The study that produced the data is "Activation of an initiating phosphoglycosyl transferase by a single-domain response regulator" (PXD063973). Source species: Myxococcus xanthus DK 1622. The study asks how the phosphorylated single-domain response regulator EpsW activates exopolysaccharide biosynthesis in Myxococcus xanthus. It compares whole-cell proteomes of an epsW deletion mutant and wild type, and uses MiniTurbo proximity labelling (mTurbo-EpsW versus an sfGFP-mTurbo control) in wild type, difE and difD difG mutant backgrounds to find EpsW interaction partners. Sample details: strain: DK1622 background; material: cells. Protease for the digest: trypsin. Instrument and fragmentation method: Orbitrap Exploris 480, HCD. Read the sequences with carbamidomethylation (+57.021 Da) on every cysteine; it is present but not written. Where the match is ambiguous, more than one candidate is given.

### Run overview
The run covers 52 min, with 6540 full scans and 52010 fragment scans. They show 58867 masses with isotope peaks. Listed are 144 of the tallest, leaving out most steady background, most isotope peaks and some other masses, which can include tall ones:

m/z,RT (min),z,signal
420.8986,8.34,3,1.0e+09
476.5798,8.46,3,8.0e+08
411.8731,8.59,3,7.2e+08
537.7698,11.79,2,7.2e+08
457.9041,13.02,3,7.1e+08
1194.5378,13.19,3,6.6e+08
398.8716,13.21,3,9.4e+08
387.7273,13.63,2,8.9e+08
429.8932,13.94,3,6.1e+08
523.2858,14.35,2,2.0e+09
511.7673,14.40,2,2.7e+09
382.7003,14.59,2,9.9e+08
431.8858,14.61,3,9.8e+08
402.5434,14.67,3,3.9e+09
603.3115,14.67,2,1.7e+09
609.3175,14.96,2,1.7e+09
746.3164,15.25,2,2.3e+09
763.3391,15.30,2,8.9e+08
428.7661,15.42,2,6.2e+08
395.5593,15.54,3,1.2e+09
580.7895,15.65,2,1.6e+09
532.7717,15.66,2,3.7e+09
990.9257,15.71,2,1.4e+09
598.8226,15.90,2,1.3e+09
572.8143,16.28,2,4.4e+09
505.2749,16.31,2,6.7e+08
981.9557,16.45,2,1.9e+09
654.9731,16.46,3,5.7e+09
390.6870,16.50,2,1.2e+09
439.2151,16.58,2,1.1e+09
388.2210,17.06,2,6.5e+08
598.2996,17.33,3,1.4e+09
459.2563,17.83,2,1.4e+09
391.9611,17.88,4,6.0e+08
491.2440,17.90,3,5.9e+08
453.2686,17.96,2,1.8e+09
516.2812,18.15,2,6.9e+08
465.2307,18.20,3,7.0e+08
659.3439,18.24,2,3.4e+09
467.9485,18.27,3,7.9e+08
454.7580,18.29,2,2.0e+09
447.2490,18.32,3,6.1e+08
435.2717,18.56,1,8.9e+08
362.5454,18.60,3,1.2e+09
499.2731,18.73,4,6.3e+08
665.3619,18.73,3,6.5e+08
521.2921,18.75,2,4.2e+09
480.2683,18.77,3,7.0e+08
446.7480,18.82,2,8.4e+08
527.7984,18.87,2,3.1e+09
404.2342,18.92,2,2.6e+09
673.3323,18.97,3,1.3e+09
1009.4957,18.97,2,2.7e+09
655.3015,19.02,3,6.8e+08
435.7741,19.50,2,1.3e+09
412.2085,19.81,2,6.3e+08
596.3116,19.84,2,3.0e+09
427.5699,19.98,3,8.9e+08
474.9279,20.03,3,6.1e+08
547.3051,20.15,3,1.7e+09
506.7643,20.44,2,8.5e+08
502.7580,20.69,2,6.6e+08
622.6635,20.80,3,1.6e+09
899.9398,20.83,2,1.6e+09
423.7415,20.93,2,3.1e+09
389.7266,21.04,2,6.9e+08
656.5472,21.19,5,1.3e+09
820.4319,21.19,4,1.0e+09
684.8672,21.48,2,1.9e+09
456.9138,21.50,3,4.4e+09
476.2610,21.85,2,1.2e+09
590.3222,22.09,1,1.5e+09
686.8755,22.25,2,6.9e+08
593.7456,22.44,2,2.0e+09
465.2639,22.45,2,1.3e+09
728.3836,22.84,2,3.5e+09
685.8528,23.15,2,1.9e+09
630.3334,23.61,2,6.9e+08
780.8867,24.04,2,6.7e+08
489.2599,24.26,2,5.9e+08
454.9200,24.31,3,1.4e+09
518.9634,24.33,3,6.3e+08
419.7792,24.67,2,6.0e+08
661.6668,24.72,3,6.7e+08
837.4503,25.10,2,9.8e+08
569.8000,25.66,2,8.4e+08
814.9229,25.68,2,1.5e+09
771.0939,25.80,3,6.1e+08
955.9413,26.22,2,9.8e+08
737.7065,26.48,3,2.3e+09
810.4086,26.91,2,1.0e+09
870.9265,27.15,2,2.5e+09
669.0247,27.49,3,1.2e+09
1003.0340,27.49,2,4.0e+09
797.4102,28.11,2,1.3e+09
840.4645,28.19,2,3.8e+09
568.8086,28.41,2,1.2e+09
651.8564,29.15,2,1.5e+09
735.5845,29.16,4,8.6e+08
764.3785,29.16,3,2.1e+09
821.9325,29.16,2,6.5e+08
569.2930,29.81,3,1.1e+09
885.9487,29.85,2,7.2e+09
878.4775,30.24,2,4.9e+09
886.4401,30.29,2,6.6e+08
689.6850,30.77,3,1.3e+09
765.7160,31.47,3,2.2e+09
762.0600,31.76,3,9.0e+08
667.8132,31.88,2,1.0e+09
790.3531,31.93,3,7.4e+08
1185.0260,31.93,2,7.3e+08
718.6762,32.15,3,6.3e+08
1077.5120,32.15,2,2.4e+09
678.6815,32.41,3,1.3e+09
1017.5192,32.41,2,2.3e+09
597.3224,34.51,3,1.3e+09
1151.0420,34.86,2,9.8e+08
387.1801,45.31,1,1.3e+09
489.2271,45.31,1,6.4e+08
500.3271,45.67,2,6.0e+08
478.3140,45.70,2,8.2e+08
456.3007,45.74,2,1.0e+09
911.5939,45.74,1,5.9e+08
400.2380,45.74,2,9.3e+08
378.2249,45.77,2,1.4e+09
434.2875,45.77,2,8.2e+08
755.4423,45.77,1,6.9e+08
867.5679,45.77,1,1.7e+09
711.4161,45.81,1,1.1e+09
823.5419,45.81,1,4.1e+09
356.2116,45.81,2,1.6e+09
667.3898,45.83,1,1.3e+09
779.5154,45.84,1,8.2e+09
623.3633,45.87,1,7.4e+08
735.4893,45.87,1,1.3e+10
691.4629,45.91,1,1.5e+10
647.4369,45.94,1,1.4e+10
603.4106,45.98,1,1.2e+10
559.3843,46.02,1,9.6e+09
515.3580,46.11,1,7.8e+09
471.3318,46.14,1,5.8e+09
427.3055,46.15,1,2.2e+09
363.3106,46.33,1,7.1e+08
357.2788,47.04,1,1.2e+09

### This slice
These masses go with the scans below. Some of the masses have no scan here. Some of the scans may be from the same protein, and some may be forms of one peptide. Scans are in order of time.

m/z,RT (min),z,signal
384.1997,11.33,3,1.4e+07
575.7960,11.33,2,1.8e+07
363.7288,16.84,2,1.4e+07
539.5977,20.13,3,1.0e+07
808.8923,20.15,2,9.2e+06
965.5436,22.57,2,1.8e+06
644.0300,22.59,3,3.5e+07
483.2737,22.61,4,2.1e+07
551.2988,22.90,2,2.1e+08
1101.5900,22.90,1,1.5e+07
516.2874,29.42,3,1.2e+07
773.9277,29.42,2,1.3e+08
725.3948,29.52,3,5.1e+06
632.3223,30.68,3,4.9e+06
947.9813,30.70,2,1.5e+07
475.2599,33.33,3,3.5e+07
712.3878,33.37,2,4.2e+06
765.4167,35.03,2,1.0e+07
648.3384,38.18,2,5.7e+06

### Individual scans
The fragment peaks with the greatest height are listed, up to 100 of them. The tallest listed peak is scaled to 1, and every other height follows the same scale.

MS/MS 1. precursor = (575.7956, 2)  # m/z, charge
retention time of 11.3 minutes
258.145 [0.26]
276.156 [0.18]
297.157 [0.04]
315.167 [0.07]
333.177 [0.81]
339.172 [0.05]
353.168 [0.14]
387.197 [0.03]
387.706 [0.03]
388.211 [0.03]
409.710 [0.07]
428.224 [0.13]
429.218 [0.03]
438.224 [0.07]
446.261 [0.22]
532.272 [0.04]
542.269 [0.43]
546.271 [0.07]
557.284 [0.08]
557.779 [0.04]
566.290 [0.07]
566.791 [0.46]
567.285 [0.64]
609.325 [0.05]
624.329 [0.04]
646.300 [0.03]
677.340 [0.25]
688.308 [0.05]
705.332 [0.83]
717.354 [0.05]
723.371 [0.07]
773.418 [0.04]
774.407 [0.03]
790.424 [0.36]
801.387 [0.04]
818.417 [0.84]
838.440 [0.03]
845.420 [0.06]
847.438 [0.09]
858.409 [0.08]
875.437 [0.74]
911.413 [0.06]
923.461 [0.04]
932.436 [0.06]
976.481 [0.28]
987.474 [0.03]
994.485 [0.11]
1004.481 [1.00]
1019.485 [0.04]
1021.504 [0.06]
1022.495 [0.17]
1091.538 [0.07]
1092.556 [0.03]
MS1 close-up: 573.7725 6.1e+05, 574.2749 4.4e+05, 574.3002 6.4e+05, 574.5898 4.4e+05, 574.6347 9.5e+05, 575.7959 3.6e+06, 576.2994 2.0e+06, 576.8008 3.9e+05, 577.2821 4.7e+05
Top candidate: RAAENYLGEK
Confidence: 0.99
What each peak is: y2 = 276.16, y3 = 333.18, y4 = 446.26, y5 = 609.33, y6 = 723.37, y9 = 994.49, b4 = 428.22, b5 = 542.27, b6 = 705.33, b6++ = 353.17, b7 = 818.42, b7++ = 409.71, b8 = 875.44, b8++ = 438.22, b9 = 1004.48, y2-H2O = 258.15, y3-H2O = 315.17, y9-H2O = 976.48, b6-NH3 = 688.31, b7-NH3 = 801.39, b8-NH3 = 858.41, b8-H2O++ = 429.22, a6 = 677.34, a7 = 790.42, a8 = 847.44, p-H2O++ = 566.79, p-NH3++ = 567.29

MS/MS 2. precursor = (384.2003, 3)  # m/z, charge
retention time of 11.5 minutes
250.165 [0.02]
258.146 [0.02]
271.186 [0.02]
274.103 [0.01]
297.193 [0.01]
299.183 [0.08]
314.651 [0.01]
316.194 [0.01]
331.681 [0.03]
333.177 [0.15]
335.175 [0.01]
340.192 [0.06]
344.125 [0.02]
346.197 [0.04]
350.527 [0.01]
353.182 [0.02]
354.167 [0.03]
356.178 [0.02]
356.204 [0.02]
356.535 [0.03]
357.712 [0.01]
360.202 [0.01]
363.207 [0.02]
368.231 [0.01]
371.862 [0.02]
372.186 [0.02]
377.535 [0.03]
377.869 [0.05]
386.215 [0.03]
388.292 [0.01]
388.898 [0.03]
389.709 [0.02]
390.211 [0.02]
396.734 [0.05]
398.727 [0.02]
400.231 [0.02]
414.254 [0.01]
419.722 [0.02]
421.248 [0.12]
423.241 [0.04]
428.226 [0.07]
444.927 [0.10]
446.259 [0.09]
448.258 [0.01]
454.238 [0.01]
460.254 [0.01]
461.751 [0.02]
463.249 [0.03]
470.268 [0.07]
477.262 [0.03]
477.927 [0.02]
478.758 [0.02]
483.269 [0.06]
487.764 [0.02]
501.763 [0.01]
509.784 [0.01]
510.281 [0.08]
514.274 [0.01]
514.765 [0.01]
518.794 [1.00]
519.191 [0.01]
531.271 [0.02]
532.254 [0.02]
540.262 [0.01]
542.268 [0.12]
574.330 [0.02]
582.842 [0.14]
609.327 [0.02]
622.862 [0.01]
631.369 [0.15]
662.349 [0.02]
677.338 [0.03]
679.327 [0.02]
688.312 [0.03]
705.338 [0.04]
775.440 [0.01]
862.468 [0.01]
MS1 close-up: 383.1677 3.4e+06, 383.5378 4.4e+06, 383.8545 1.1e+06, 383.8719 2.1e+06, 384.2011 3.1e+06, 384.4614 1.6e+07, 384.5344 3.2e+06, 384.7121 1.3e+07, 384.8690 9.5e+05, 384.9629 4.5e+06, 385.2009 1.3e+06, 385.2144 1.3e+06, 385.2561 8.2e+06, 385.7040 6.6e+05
Same neutral mass as scan 1, at another charge and at about the same time. The peaks in common include scan 1's b4, b5, b6, y3, y4 and y5.
Top candidate: RAAENYLGEK
Confidence: 0.99
What each peak is: y3 = 333.18, y4 = 446.26, y5 = 609.33, b3 = 299.18, b4 = 428.23, b5 = 542.27, b6 = 705.34, y2-H2O = 258.15, y6-H2O++ = 353.18, b6-NH3 = 688.31, a3 = 271.19, a4 = 400.23, a5 = 514.27, a6 = 677.34

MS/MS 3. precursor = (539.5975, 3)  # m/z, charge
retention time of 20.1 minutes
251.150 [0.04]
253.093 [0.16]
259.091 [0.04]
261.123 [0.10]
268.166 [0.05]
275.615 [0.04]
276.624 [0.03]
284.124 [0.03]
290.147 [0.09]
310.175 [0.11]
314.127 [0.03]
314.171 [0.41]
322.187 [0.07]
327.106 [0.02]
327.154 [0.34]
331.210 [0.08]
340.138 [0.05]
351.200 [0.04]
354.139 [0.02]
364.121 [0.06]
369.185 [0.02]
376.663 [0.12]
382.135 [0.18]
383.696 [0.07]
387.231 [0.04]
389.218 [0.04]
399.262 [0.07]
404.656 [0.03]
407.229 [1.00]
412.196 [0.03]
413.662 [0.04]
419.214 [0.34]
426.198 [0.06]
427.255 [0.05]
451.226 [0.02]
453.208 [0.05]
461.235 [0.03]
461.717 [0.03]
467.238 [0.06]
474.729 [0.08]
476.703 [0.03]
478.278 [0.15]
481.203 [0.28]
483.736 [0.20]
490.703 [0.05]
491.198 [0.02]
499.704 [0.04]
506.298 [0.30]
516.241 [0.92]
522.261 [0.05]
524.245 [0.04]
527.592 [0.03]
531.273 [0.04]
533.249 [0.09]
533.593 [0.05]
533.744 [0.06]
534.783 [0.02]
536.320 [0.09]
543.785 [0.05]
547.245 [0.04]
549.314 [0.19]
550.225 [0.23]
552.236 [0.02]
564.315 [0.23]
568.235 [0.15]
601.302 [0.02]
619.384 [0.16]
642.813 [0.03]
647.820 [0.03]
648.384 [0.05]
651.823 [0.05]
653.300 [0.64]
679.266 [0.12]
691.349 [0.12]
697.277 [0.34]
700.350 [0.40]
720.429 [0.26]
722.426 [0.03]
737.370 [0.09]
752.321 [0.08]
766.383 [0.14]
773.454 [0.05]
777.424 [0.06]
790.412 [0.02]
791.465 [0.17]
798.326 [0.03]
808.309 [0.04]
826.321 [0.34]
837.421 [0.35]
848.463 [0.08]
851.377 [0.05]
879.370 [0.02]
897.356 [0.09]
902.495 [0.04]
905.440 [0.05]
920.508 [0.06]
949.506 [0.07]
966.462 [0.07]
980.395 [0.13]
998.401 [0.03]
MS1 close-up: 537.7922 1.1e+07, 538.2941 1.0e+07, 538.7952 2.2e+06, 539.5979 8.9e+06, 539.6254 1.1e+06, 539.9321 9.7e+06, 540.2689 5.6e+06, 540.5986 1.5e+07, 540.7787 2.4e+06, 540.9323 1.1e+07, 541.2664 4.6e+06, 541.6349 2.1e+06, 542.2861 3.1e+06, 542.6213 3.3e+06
Top candidate: HDEVSEEATLVPYK
Confidence: 0.99
What each peak is: y2 = 310.18, y3 = 407.23, y4 = 506.30, y5 = 619.38, y6 = 720.43, y7 = 791.47, y8 = 920.51, b2 = 253.09, b3 = 382.14, b4 = 481.20, b5 = 568.24, b6 = 697.28, b7 = 826.32, b7++ = 413.66, b8 = 897.36, b9 = 998.40, b9++ = 499.70, y3-H2O = 389.22, y7-H2O = 773.45, y7-H2O++ = 387.23, y8-H2O = 902.50, b3-H2O = 364.12, b5-H2O = 550.23, b5-H2O++ = 275.62, b6-H2O = 679.27, b6-H2O++ = 340.14, b7-H2O = 808.31, b7-H2O++ = 404.66, b9-H2O = 980.40, b9-H2O++ = 490.70, b10-H2O++ = 547.25, a3 = 354.14, a4 = 453.21, a7 = 798.33, p-H2O+++ = 533.59

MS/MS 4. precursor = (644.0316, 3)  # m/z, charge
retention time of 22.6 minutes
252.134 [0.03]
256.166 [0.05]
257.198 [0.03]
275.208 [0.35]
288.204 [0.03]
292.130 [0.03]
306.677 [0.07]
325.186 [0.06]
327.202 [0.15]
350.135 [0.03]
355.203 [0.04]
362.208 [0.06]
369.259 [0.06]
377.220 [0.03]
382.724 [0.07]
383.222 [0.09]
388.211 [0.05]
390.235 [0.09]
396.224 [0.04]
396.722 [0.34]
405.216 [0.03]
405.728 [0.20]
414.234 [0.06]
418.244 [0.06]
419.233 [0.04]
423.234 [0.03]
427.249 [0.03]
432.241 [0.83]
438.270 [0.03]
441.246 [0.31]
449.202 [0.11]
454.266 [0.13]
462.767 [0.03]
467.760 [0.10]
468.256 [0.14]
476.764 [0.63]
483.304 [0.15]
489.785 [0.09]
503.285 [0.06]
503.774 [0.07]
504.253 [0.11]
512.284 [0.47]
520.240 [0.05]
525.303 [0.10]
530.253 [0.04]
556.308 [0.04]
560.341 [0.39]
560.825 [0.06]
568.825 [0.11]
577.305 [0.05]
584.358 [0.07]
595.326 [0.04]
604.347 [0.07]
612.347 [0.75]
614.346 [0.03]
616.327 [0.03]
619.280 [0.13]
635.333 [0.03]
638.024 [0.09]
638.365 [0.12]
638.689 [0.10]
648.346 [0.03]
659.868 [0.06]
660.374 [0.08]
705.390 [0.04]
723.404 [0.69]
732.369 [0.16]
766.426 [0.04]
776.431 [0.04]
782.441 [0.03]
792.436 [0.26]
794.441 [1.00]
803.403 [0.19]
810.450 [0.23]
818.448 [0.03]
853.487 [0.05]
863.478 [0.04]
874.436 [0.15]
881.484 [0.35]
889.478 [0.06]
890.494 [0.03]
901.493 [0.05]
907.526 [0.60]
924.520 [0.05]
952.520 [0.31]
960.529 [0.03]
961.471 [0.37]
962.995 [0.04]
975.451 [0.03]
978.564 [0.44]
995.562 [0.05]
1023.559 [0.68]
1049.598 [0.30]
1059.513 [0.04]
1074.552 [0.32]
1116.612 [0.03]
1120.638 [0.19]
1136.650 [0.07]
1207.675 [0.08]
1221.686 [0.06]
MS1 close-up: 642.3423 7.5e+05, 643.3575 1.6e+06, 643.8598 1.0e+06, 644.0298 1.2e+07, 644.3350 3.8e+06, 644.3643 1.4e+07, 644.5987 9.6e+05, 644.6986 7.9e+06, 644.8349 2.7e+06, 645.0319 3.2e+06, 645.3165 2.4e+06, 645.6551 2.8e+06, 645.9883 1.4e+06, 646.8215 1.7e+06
Top candidate: RIVNEPTAAALAYGLDKK
Confidence: 0.99
What each peak is: y2 = 275.21, y3 = 390.24, y5 = 560.34, y6 = 723.40, y6++ = 362.21, y7 = 794.44, y8 = 907.53, y8++ = 454.27, y9 = 978.56, y9++ = 489.79, y10 = 1049.60, y10++ = 525.30, y11 = 1120.64, y11++ = 560.83, y12 = 1221.69, y13++ = 659.87, b3 = 369.26, b4 = 483.30, b5 = 612.35, b5++ = 306.68, b6++ = 355.20, b7 = 810.45, b7++ = 405.73, b8 = 881.48, b8++ = 441.25, b9 = 952.52, b9++ = 476.76, b10 = 1023.56, b10++ = 512.28, b11 = 1136.65, b11++ = 568.83, b12 = 1207.68, b12++ = 604.35, y2-H2O = 257.20, y6-H2O = 705.39, y7-H2O = 776.43, y8-NH3 = 890.49, b5-NH3 = 595.33, b7-H2O = 792.44, b7-H2O++ = 396.72, b8-H2O = 863.48, b8-H2O++ = 432.24, b9-H2O++ = 467.76, b9-NH3++ = 468.26, b10-NH3++ = 503.77, a8 = 853.49, a10 = 995.56, p-H2O+++ = 638.02, int(AAL) = 256.17, int(AYG) = 292.13, int(LAYG) = 405.22, int(YGLD) = 449.20, y13++ isotope = 660.37
Probable second peptide in the scan: NVLSAALDSQNR, charge 2, m/z 644.34; its peaks: b3 = 327.20, b4 = 414.23, y4 = 504.25, b6 = 556.31, y5 = 619.28, y6 = 732.37, y7 = 803.40, y8 = 874.44, y9 = 961.47, y10 = 1074.55

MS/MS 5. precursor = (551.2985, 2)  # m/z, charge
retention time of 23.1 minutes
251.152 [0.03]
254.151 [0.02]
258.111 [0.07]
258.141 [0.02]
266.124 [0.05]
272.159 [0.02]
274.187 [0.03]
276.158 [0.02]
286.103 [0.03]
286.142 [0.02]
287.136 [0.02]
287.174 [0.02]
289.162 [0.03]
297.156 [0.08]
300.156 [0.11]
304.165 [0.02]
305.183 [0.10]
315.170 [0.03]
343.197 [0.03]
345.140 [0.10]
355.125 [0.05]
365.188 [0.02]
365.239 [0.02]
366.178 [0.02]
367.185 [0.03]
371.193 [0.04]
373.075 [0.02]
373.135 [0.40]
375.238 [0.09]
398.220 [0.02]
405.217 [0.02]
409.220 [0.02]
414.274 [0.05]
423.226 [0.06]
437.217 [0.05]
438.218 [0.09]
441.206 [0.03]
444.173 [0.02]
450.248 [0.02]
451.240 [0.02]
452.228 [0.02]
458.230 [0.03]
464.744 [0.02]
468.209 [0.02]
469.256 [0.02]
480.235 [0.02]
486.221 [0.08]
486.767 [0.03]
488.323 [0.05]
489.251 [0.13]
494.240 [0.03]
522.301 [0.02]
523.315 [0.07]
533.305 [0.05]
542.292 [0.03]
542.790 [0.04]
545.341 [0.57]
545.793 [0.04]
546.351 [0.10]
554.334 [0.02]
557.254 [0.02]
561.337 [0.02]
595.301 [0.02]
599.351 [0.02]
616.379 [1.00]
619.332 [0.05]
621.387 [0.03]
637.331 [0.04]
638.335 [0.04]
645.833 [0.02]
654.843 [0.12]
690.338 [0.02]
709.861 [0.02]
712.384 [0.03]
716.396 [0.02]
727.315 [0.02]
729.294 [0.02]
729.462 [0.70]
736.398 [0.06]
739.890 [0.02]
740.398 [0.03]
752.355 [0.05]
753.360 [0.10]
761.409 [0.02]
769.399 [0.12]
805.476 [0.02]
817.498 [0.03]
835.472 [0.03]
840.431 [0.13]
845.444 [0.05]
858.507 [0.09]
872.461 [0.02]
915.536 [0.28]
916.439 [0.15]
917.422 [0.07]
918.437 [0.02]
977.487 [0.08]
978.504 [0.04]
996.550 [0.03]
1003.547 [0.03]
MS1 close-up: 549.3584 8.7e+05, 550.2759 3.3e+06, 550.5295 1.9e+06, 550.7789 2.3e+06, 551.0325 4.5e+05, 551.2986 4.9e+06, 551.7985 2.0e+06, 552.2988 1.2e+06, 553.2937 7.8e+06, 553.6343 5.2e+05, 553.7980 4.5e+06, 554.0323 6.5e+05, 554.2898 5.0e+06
Top candidate: DAGEIAGLTVR
Confidence: 0.99
What each peak is: y2 = 274.19, y3 = 375.24, y4 = 488.32, y5 = 545.34, y6 = 616.38, y7 = 729.46, y7++ = 365.24, y8 = 858.51, y9 = 915.54, b4 = 373.14, b5 = 486.22, b6 = 557.25, y6-NH3 = 599.35, b4-H2O = 355.13, b5-H2O = 468.21, a4 = 345.14, p-H2O++ = 542.29, p-NH3++ = 542.79, int(GLT-H2O) = 254.15, int(AGE) = 258.11, int(GLT) = 272.16, int(GEI) = 300.16, int(AGLT) = 343.20, int(AGEI) = 371.19

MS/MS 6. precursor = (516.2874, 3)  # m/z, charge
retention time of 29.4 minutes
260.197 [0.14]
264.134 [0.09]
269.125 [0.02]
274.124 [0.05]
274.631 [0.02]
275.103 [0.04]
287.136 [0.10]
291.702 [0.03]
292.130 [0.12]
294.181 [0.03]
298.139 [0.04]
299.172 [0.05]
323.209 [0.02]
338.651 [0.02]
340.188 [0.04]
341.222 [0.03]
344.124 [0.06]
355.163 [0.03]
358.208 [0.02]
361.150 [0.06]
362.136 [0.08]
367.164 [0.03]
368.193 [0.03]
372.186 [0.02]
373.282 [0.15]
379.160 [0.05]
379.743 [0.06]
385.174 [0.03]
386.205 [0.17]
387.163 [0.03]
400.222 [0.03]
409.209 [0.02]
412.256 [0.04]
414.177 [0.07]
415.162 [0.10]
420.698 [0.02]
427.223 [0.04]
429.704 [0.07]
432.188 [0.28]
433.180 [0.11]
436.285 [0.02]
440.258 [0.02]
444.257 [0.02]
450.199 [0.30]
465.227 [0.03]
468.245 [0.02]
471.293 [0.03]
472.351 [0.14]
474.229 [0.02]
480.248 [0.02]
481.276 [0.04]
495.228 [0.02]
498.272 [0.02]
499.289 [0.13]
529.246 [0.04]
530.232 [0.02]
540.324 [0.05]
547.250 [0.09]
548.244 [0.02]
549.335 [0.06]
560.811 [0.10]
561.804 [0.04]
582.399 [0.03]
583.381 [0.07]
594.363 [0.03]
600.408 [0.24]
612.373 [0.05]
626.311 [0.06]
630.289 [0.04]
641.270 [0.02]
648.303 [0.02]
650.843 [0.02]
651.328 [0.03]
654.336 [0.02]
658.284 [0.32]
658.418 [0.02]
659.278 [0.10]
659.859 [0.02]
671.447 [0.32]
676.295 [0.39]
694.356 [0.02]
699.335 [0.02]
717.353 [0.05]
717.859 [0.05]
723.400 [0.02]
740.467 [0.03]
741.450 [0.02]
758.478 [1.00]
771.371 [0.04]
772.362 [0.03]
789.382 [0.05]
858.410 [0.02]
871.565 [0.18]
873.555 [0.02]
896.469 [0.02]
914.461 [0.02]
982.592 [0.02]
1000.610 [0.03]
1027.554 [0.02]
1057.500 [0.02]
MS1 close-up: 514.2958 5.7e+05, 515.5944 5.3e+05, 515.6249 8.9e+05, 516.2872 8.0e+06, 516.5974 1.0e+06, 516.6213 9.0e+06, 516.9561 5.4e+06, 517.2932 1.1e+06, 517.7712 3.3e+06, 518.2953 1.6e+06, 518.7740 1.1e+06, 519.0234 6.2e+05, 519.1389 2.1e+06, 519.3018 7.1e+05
Top candidate: QYSAPEISAQVLLK
Confidence: 0.99
What each peak is: y2 = 260.20, y3 = 373.28, y4 = 472.35, y5 = 600.41, y6 = 671.45, y7 = 758.48, y7++ = 379.74, y8 = 871.57, y8++ = 436.29, y9 = 1000.61, y10++ = 549.34, b2 = 292.13, b3 = 379.16, b4 = 450.20, b5 = 547.25, b6 = 676.30, b7 = 789.38, y5-NH3 = 583.38, y7-H2O = 740.47, y7-NH3 = 741.45, y9-H2O = 982.59, y10-H2O++ = 540.32, b2-NH3 = 275.10, b3-H2O = 361.15, b3-NH3 = 362.14, b4-H2O = 432.19, b5-H2O = 529.25, b6-H2O = 658.28, b7-H2O = 771.37, b10-H2O = 1057.50, a2 = 264.13, a6 = 648.30, int(SAQ-H2O) = 269.13, int(SAQ) = 287.14, int(APE) = 298.14, int(AQV) = 299.17, int(PEI) = 340.19, int(QVL) = 341.22, int(SAPE) = 385.17, int(SAQV) = 386.21, int(ISAQ) = 400.22, int(AQVL) = 412.26, int(PEIS) = 427.22, int(PEISAQ) = 626.31

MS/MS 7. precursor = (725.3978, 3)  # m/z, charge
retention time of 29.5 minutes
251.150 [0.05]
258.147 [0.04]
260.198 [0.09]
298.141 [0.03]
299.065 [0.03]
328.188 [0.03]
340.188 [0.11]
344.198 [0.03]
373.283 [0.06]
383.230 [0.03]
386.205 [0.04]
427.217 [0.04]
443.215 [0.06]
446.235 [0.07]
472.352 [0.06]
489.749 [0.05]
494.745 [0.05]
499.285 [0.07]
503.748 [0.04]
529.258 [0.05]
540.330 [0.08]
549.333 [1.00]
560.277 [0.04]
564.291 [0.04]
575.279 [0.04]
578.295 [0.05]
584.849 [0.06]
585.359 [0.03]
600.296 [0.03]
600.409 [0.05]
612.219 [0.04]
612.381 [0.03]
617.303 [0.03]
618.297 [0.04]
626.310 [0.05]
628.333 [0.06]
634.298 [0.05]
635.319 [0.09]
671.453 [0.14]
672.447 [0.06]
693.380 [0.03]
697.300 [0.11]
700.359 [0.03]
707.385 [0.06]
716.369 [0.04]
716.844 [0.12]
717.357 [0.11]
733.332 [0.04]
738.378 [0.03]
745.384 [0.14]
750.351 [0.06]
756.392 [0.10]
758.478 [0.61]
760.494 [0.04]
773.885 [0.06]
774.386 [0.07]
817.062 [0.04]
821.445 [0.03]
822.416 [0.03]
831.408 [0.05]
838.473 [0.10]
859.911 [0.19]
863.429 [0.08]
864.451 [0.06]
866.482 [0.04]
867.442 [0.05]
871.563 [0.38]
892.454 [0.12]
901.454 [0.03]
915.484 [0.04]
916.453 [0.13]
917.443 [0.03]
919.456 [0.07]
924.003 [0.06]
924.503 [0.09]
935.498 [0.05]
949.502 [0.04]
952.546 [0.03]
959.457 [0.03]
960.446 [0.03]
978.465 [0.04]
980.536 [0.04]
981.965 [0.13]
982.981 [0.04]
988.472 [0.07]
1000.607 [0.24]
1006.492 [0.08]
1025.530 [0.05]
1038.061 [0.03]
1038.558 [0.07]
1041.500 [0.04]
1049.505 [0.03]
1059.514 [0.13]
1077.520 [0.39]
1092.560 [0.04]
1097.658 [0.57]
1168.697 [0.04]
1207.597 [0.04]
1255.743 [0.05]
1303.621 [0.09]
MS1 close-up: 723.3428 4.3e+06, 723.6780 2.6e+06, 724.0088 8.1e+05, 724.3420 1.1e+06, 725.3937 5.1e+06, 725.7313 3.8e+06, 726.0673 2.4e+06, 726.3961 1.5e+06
Relative to scan 6, the neutral mass is about 627.33 Da heavier. Recurring here: that scan's y3, y4, y5, y6, y7, y8, y9 and y10++. Moved by the same mass: that scan's b2 to 919.46 (b8 here), b3 to 1006.49 (b9 here), b4 to 1077.52 (b10 here), b6 to 1303.62 (b12 here).
Top candidate: VDIDGKQYSAPEISAQVLLK
Confidence: 0.99
What each peak is: y2 = 260.20, y3 = 373.28, y4 = 472.35, y5 = 600.41, y6 = 671.45, y7 = 758.48, y8 = 871.56, y9 = 1000.61, y10 = 1097.66, y10++ = 549.33, y11 = 1168.70, y11++ = 584.85, y12 = 1255.74, y16++ = 866.48, y17++ = 924.00, y18++ = 980.54, y19++ = 1038.06, b3 = 328.19, b4 = 443.22, b6 = 628.33, b7 = 756.39, b8 = 919.46, b9 = 1006.49, b9++ = 503.75, b10 = 1077.52, b12 = 1303.62, b17++ = 901.45, y10-H2O++ = 540.33, y17-NH3++ = 915.48, b7-H2O = 738.38, b9-H2O = 988.47, b9-H2O++ = 494.75, b10-H2O = 1059.51, b17-H2O++ = 892.45, int(APE) = 298.14, int(PEI) = 340.19, int(SAQV) = 386.21, int(PEIS) = 427.22, y17++ isotope = 924.50, y19++ isotope = 1038.56

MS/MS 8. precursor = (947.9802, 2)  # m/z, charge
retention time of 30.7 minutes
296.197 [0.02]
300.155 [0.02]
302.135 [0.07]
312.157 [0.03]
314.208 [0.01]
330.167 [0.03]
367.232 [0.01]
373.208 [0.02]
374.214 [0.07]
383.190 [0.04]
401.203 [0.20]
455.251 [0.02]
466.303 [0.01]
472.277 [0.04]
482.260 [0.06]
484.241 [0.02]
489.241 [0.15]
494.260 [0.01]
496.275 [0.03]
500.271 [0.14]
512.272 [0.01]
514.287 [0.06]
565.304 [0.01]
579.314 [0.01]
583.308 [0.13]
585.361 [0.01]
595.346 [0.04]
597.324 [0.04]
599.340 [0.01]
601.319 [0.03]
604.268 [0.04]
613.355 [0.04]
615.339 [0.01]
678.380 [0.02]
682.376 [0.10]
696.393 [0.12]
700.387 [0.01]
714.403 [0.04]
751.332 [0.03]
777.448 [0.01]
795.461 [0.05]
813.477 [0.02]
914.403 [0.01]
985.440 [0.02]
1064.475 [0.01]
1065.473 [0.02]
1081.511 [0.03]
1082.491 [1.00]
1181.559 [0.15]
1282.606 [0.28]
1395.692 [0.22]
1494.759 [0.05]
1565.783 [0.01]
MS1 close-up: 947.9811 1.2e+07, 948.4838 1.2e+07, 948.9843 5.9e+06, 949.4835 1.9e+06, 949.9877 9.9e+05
Top candidate: VTEAVITVPAYFN(deam)DAQR
Confidence: 0.99
What each peak is: y3 = 374.21, y4 = 489.24, y5 = 604.27, y6 = 751.33, y7 = 914.40, y8 = 985.44, y9 = 1082.49, y10 = 1181.56, y11 = 1282.61, y12 = 1395.69, y13 = 1494.76, y14 = 1565.78, b3 = 330.17, b4 = 401.20, b5 = 500.27, b6 = 613.36, b7 = 714.40, b8 = 813.48, y9-H2O = 1064.48, y9-NH3 = 1065.47, b3-H2O = 312.16, b4-H2O = 383.19, b5-H2O = 482.26, b6-H2O = 595.35, b7-H2O = 696.39, b8-H2O = 795.46, a4 = 373.21, a5 = 472.28, a6 = 585.36, int(VIT-H2O) = 296.20, int(EAV) = 300.16, int(TEA) = 302.14, int(VIT) = 314.21

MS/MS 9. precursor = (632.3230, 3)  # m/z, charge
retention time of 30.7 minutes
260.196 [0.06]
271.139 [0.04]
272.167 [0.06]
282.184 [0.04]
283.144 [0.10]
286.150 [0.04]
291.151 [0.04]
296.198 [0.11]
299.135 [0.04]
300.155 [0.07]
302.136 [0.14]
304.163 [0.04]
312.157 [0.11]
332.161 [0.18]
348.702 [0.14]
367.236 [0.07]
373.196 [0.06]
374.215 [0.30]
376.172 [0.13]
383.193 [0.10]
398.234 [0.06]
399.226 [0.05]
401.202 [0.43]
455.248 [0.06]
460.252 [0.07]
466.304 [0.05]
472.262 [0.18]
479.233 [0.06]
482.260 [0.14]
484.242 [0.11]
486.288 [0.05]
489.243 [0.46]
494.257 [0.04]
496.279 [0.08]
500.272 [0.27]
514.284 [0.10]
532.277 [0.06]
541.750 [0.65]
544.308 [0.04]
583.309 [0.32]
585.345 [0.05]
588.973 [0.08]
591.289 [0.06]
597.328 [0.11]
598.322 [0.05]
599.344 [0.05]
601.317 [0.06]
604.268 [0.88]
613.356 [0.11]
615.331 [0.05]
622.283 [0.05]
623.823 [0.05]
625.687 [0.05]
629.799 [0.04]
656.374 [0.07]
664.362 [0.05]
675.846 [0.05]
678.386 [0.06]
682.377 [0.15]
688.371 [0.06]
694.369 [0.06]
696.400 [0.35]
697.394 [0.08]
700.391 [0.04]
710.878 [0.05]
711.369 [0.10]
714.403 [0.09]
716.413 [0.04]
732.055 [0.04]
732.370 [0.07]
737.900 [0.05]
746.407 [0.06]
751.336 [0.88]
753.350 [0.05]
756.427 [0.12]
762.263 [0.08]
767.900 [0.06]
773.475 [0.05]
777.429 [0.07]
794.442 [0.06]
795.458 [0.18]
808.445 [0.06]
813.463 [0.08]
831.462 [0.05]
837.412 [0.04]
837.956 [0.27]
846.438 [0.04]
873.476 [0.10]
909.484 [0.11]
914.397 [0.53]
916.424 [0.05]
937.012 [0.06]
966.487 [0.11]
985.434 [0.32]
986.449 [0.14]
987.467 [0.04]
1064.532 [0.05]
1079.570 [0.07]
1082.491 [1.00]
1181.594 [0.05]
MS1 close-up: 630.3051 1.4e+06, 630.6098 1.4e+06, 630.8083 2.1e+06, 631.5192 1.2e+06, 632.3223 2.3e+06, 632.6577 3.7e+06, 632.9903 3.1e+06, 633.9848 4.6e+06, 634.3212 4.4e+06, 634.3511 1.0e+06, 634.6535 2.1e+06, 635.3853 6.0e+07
Same neutral mass as scan 8, at another charge and at about the same time. Recurring here: that scan's b7, y3, y4, y5, y6, y7, y8 and y9.
Top candidate: VTEAVITVPAYFN(deam)DAQR
Confidence: 0.99
What each peak is: y3 = 374.22, y4 = 489.24, y5 = 604.27, y6 = 751.34, y6++ = 376.17, y7 = 914.40, y8 = 985.43, y9 = 1082.49, y9++ = 541.75, b4 = 401.20, b5 = 500.27, b6 = 613.36, b7 = 714.40, y2-NH3 = 286.15, b3-H2O = 312.16, b4-H2O = 383.19, b5-H2O = 482.26, b8-H2O = 795.46, int(EAV) = 300.16, int(TEA) = 302.14, int(PAY) = 332.16

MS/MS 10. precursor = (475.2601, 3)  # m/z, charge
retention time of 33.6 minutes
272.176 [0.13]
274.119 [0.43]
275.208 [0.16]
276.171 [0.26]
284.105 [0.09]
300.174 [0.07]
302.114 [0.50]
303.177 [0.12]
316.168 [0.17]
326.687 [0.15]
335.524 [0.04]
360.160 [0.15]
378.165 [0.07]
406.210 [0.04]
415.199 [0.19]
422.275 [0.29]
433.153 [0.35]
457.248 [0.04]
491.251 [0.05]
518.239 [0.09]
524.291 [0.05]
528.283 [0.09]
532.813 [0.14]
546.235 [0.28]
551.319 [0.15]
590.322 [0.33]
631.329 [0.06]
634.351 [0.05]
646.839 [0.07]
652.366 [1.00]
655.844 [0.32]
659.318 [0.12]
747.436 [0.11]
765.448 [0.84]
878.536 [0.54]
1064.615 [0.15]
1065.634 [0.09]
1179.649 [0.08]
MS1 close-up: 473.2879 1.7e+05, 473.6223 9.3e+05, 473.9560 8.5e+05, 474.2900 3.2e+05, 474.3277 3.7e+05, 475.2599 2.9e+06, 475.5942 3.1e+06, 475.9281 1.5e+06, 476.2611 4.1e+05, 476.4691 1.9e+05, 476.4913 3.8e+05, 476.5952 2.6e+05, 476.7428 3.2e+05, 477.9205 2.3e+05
Top candidate: IMDWLITEFKK
Confidence: 0.99
What each peak is: y2 = 275.21, y3 = 422.28, y4 = 551.32, y5 = 652.37, y5++ = 326.69, y6 = 765.45, y7 = 878.54, y8 = 1064.62, y8++ = 532.81, y9 = 1179.65, y9++ = 590.32, y10++ = 655.84, b3 = 360.16, b4 = 546.24, b5 = 659.32, y5-H2O = 634.35, y6-H2O = 747.44, y8-NH3++ = 524.29, y10-H2O++ = 646.84, a4 = 518.24, a5 = 631.33, int(DW-CO) = 274.12, int(FK) = 276.17, int(DW) = 302.11, int(TEF) = 378.17, int(DWL) = 415.20, int(MDW) = 433.15, int(ITEF) = 491.25, int(DWLI) = 528.28

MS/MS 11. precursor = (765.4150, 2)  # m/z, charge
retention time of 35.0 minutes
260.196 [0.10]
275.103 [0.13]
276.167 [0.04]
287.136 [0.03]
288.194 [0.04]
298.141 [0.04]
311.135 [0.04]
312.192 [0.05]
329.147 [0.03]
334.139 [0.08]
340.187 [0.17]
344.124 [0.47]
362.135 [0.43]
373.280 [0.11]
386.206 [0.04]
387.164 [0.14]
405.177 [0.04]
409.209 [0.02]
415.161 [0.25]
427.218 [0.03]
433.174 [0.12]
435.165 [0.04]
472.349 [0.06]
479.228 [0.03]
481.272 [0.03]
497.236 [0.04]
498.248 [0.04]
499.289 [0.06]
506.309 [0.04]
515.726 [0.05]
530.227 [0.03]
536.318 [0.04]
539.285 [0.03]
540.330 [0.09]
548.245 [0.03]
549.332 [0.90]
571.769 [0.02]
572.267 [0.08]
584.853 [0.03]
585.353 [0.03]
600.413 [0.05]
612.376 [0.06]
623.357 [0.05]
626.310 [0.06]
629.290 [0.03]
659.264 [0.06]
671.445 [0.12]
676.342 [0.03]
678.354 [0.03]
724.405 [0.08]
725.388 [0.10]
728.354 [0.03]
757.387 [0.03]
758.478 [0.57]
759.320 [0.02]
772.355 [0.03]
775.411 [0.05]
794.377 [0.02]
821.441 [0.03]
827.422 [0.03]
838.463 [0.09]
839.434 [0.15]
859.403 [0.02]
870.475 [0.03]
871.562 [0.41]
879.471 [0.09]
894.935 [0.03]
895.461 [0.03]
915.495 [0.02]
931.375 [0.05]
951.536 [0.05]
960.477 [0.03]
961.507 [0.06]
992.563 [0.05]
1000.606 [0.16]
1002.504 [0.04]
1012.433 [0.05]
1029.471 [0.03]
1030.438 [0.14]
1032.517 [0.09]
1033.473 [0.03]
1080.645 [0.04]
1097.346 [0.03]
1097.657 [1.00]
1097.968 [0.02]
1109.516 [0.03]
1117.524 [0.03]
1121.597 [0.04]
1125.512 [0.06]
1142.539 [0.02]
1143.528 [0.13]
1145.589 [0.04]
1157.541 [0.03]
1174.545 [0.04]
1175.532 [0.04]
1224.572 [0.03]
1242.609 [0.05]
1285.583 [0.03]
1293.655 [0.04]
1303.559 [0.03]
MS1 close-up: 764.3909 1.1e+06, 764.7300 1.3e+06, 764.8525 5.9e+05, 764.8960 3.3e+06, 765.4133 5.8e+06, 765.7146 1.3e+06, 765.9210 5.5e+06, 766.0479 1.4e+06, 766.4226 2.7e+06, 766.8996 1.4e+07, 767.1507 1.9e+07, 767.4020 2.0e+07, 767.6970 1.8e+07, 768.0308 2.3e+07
Against scan 6, the neutral mass is about 17.02 Da lighter. Recurring here: scan 6's y3, y4, y5, y6, y7, y8, y9 and y10++. Shifted by that mass: that scan's b2 to 275.10, b3 to 362.14, b4 to 433.17, b5 to 530.23, b6 to 659.26.
Top candidate: (pyro)-QYSAPEISAQVLLK
Confidence: 0.99
What each peak is: y2 = 260.20, y3 = 373.28, y4 = 472.35, y5 = 600.41, y6 = 671.45, y7 = 758.48, y8 = 871.56, y9 = 1000.61, y10 = 1097.66, y10++ = 549.33, y11++ = 584.85, b2 = 275.10, b3 = 362.14, b4 = 433.17, b5 = 530.23, b6 = 659.26, b7 = 772.36, b11 = 1157.54, y10-H2O++ = 540.33, b3-H2O = 344.12, b4-H2O = 415.16, a3 = 334.14, a4 = 405.18, int(SAQ) = 287.14, int(APE) = 298.14, int(PEI) = 340.19, int(SAQV) = 386.21, int(PEIS) = 427.22, int(PEISAQ) = 626.31, y11++ isotope = 585.35
Probable second peptide in the scan: AILAHPEFIEGDYDTSFLTR, charge 3, m/z 765.71; its peaks: y2 = 276.17, b5 = 506.31, y4 = 536.32, b8 = 879.47, b9 = 992.56, y9 = 1117.52, b10 = 1121.60, y10 = 1174.55, b12 = 1293.66

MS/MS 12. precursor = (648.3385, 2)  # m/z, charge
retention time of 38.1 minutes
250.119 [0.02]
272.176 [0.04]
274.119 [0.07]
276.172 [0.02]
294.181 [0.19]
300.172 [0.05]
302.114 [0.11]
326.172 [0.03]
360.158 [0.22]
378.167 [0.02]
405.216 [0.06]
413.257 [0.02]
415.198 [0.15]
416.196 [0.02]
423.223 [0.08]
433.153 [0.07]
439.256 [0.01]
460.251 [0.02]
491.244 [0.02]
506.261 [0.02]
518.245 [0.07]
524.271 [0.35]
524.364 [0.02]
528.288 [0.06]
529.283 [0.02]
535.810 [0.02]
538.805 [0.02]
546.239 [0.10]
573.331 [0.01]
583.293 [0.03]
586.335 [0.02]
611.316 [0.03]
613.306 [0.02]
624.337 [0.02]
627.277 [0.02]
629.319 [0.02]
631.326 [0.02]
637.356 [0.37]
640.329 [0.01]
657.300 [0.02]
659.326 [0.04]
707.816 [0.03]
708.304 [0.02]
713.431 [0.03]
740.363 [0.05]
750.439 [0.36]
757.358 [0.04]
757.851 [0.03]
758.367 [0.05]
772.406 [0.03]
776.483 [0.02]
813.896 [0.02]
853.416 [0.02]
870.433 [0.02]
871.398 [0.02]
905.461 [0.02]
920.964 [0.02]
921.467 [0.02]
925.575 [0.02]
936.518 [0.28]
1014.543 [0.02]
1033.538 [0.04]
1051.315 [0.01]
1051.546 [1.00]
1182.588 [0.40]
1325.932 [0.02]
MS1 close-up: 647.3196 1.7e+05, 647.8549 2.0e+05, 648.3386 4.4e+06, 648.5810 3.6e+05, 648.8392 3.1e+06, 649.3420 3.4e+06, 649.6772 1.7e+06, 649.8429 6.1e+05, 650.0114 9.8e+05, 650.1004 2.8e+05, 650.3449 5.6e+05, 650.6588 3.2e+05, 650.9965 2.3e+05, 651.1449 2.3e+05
Compared with scan 10, the neutral mass is about 128.10 Da lighter. The peaks in common include scan 10's b3, b4 and b5. Moved by the same mass: that scan's y3 to 294.18 (y2 here), y4 to 423.22 (y3 here), y5 to 524.27 (y4 here), y6 to 637.36 (y5 here), y7 to 750.44 (y6 here).
Top candidate: IMDWLITEFK
Confidence: 0.99
What each peak is: y2 = 294.18, y3 = 423.22, y4 = 524.27, y5 = 637.36, y6 = 750.44, y7 = 936.52, y8 = 1051.55, y9 = 1182.59, b3 = 360.16, b4 = 546.24, b5 = 659.33, b6 = 772.41, y2-H2O = 276.17, y3-H2O = 405.22, y4-H2O = 506.26, y7-NH3++ = 460.25, y8-H2O = 1033.54, a4 = 518.25, a5 = 631.33, int(WL-CO) = 272.18, int(DW-CO) = 274.12, int(WL) = 300.17, int(DW) = 302.11, int(TEF) = 378.17, int(WLI) = 413.26, int(DWL) = 415.20, int(MDW) = 433.15

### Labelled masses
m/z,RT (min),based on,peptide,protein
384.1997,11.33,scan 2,RAAENYLGEK,dnaK
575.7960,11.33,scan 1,RAAENYLGEK,dnaK
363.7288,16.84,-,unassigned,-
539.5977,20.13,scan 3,HDEVSEEATLVPYK,dnaK
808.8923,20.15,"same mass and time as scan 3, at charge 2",HDEVSEEATLVPYK,dnaK
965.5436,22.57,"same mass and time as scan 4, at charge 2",RIVNEPTAAALAYGLDKK,dnaK
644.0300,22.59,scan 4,RIVNEPTAAALAYGLDKK,dnaK
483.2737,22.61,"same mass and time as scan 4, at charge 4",RIVNEPTAAALAYGLDKK,dnaK
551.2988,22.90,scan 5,DAGEIAGLTVR,dnaK
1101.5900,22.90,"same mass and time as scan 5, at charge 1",DAGEIAGLTVR,dnaK
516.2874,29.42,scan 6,QYSAPEISAQVLLK,dnaK
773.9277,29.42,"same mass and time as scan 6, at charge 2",QYSAPEISAQVLLK,dnaK
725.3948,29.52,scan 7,VDIDGKQYSAPEISAQVLLK,dnaK
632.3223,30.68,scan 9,VTEAVITVPAYFN(deam)DAQR,dnaK
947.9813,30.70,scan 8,VTEAVITVPAYFN(deam)DAQR,dnaK
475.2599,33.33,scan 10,IMDWLITEFKK,dnaK
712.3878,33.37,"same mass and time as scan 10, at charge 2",IMDWLITEFKK,dnaK
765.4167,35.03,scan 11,(pyro)-QYSAPEISAQVLLK,dnaK
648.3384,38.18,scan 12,IMDWLITEFK,dnaK

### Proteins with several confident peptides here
- Scans 1, 2, 3, 4, 5, 6, 7, 8, 9, 10, 11 and 12: 9 peptides of Chaperone protein DnaK (dnaK, Q1D7I0). These scans cover residues 77-90, 101-120, 123-149, 154-182 and 229-239 of its 636 residues.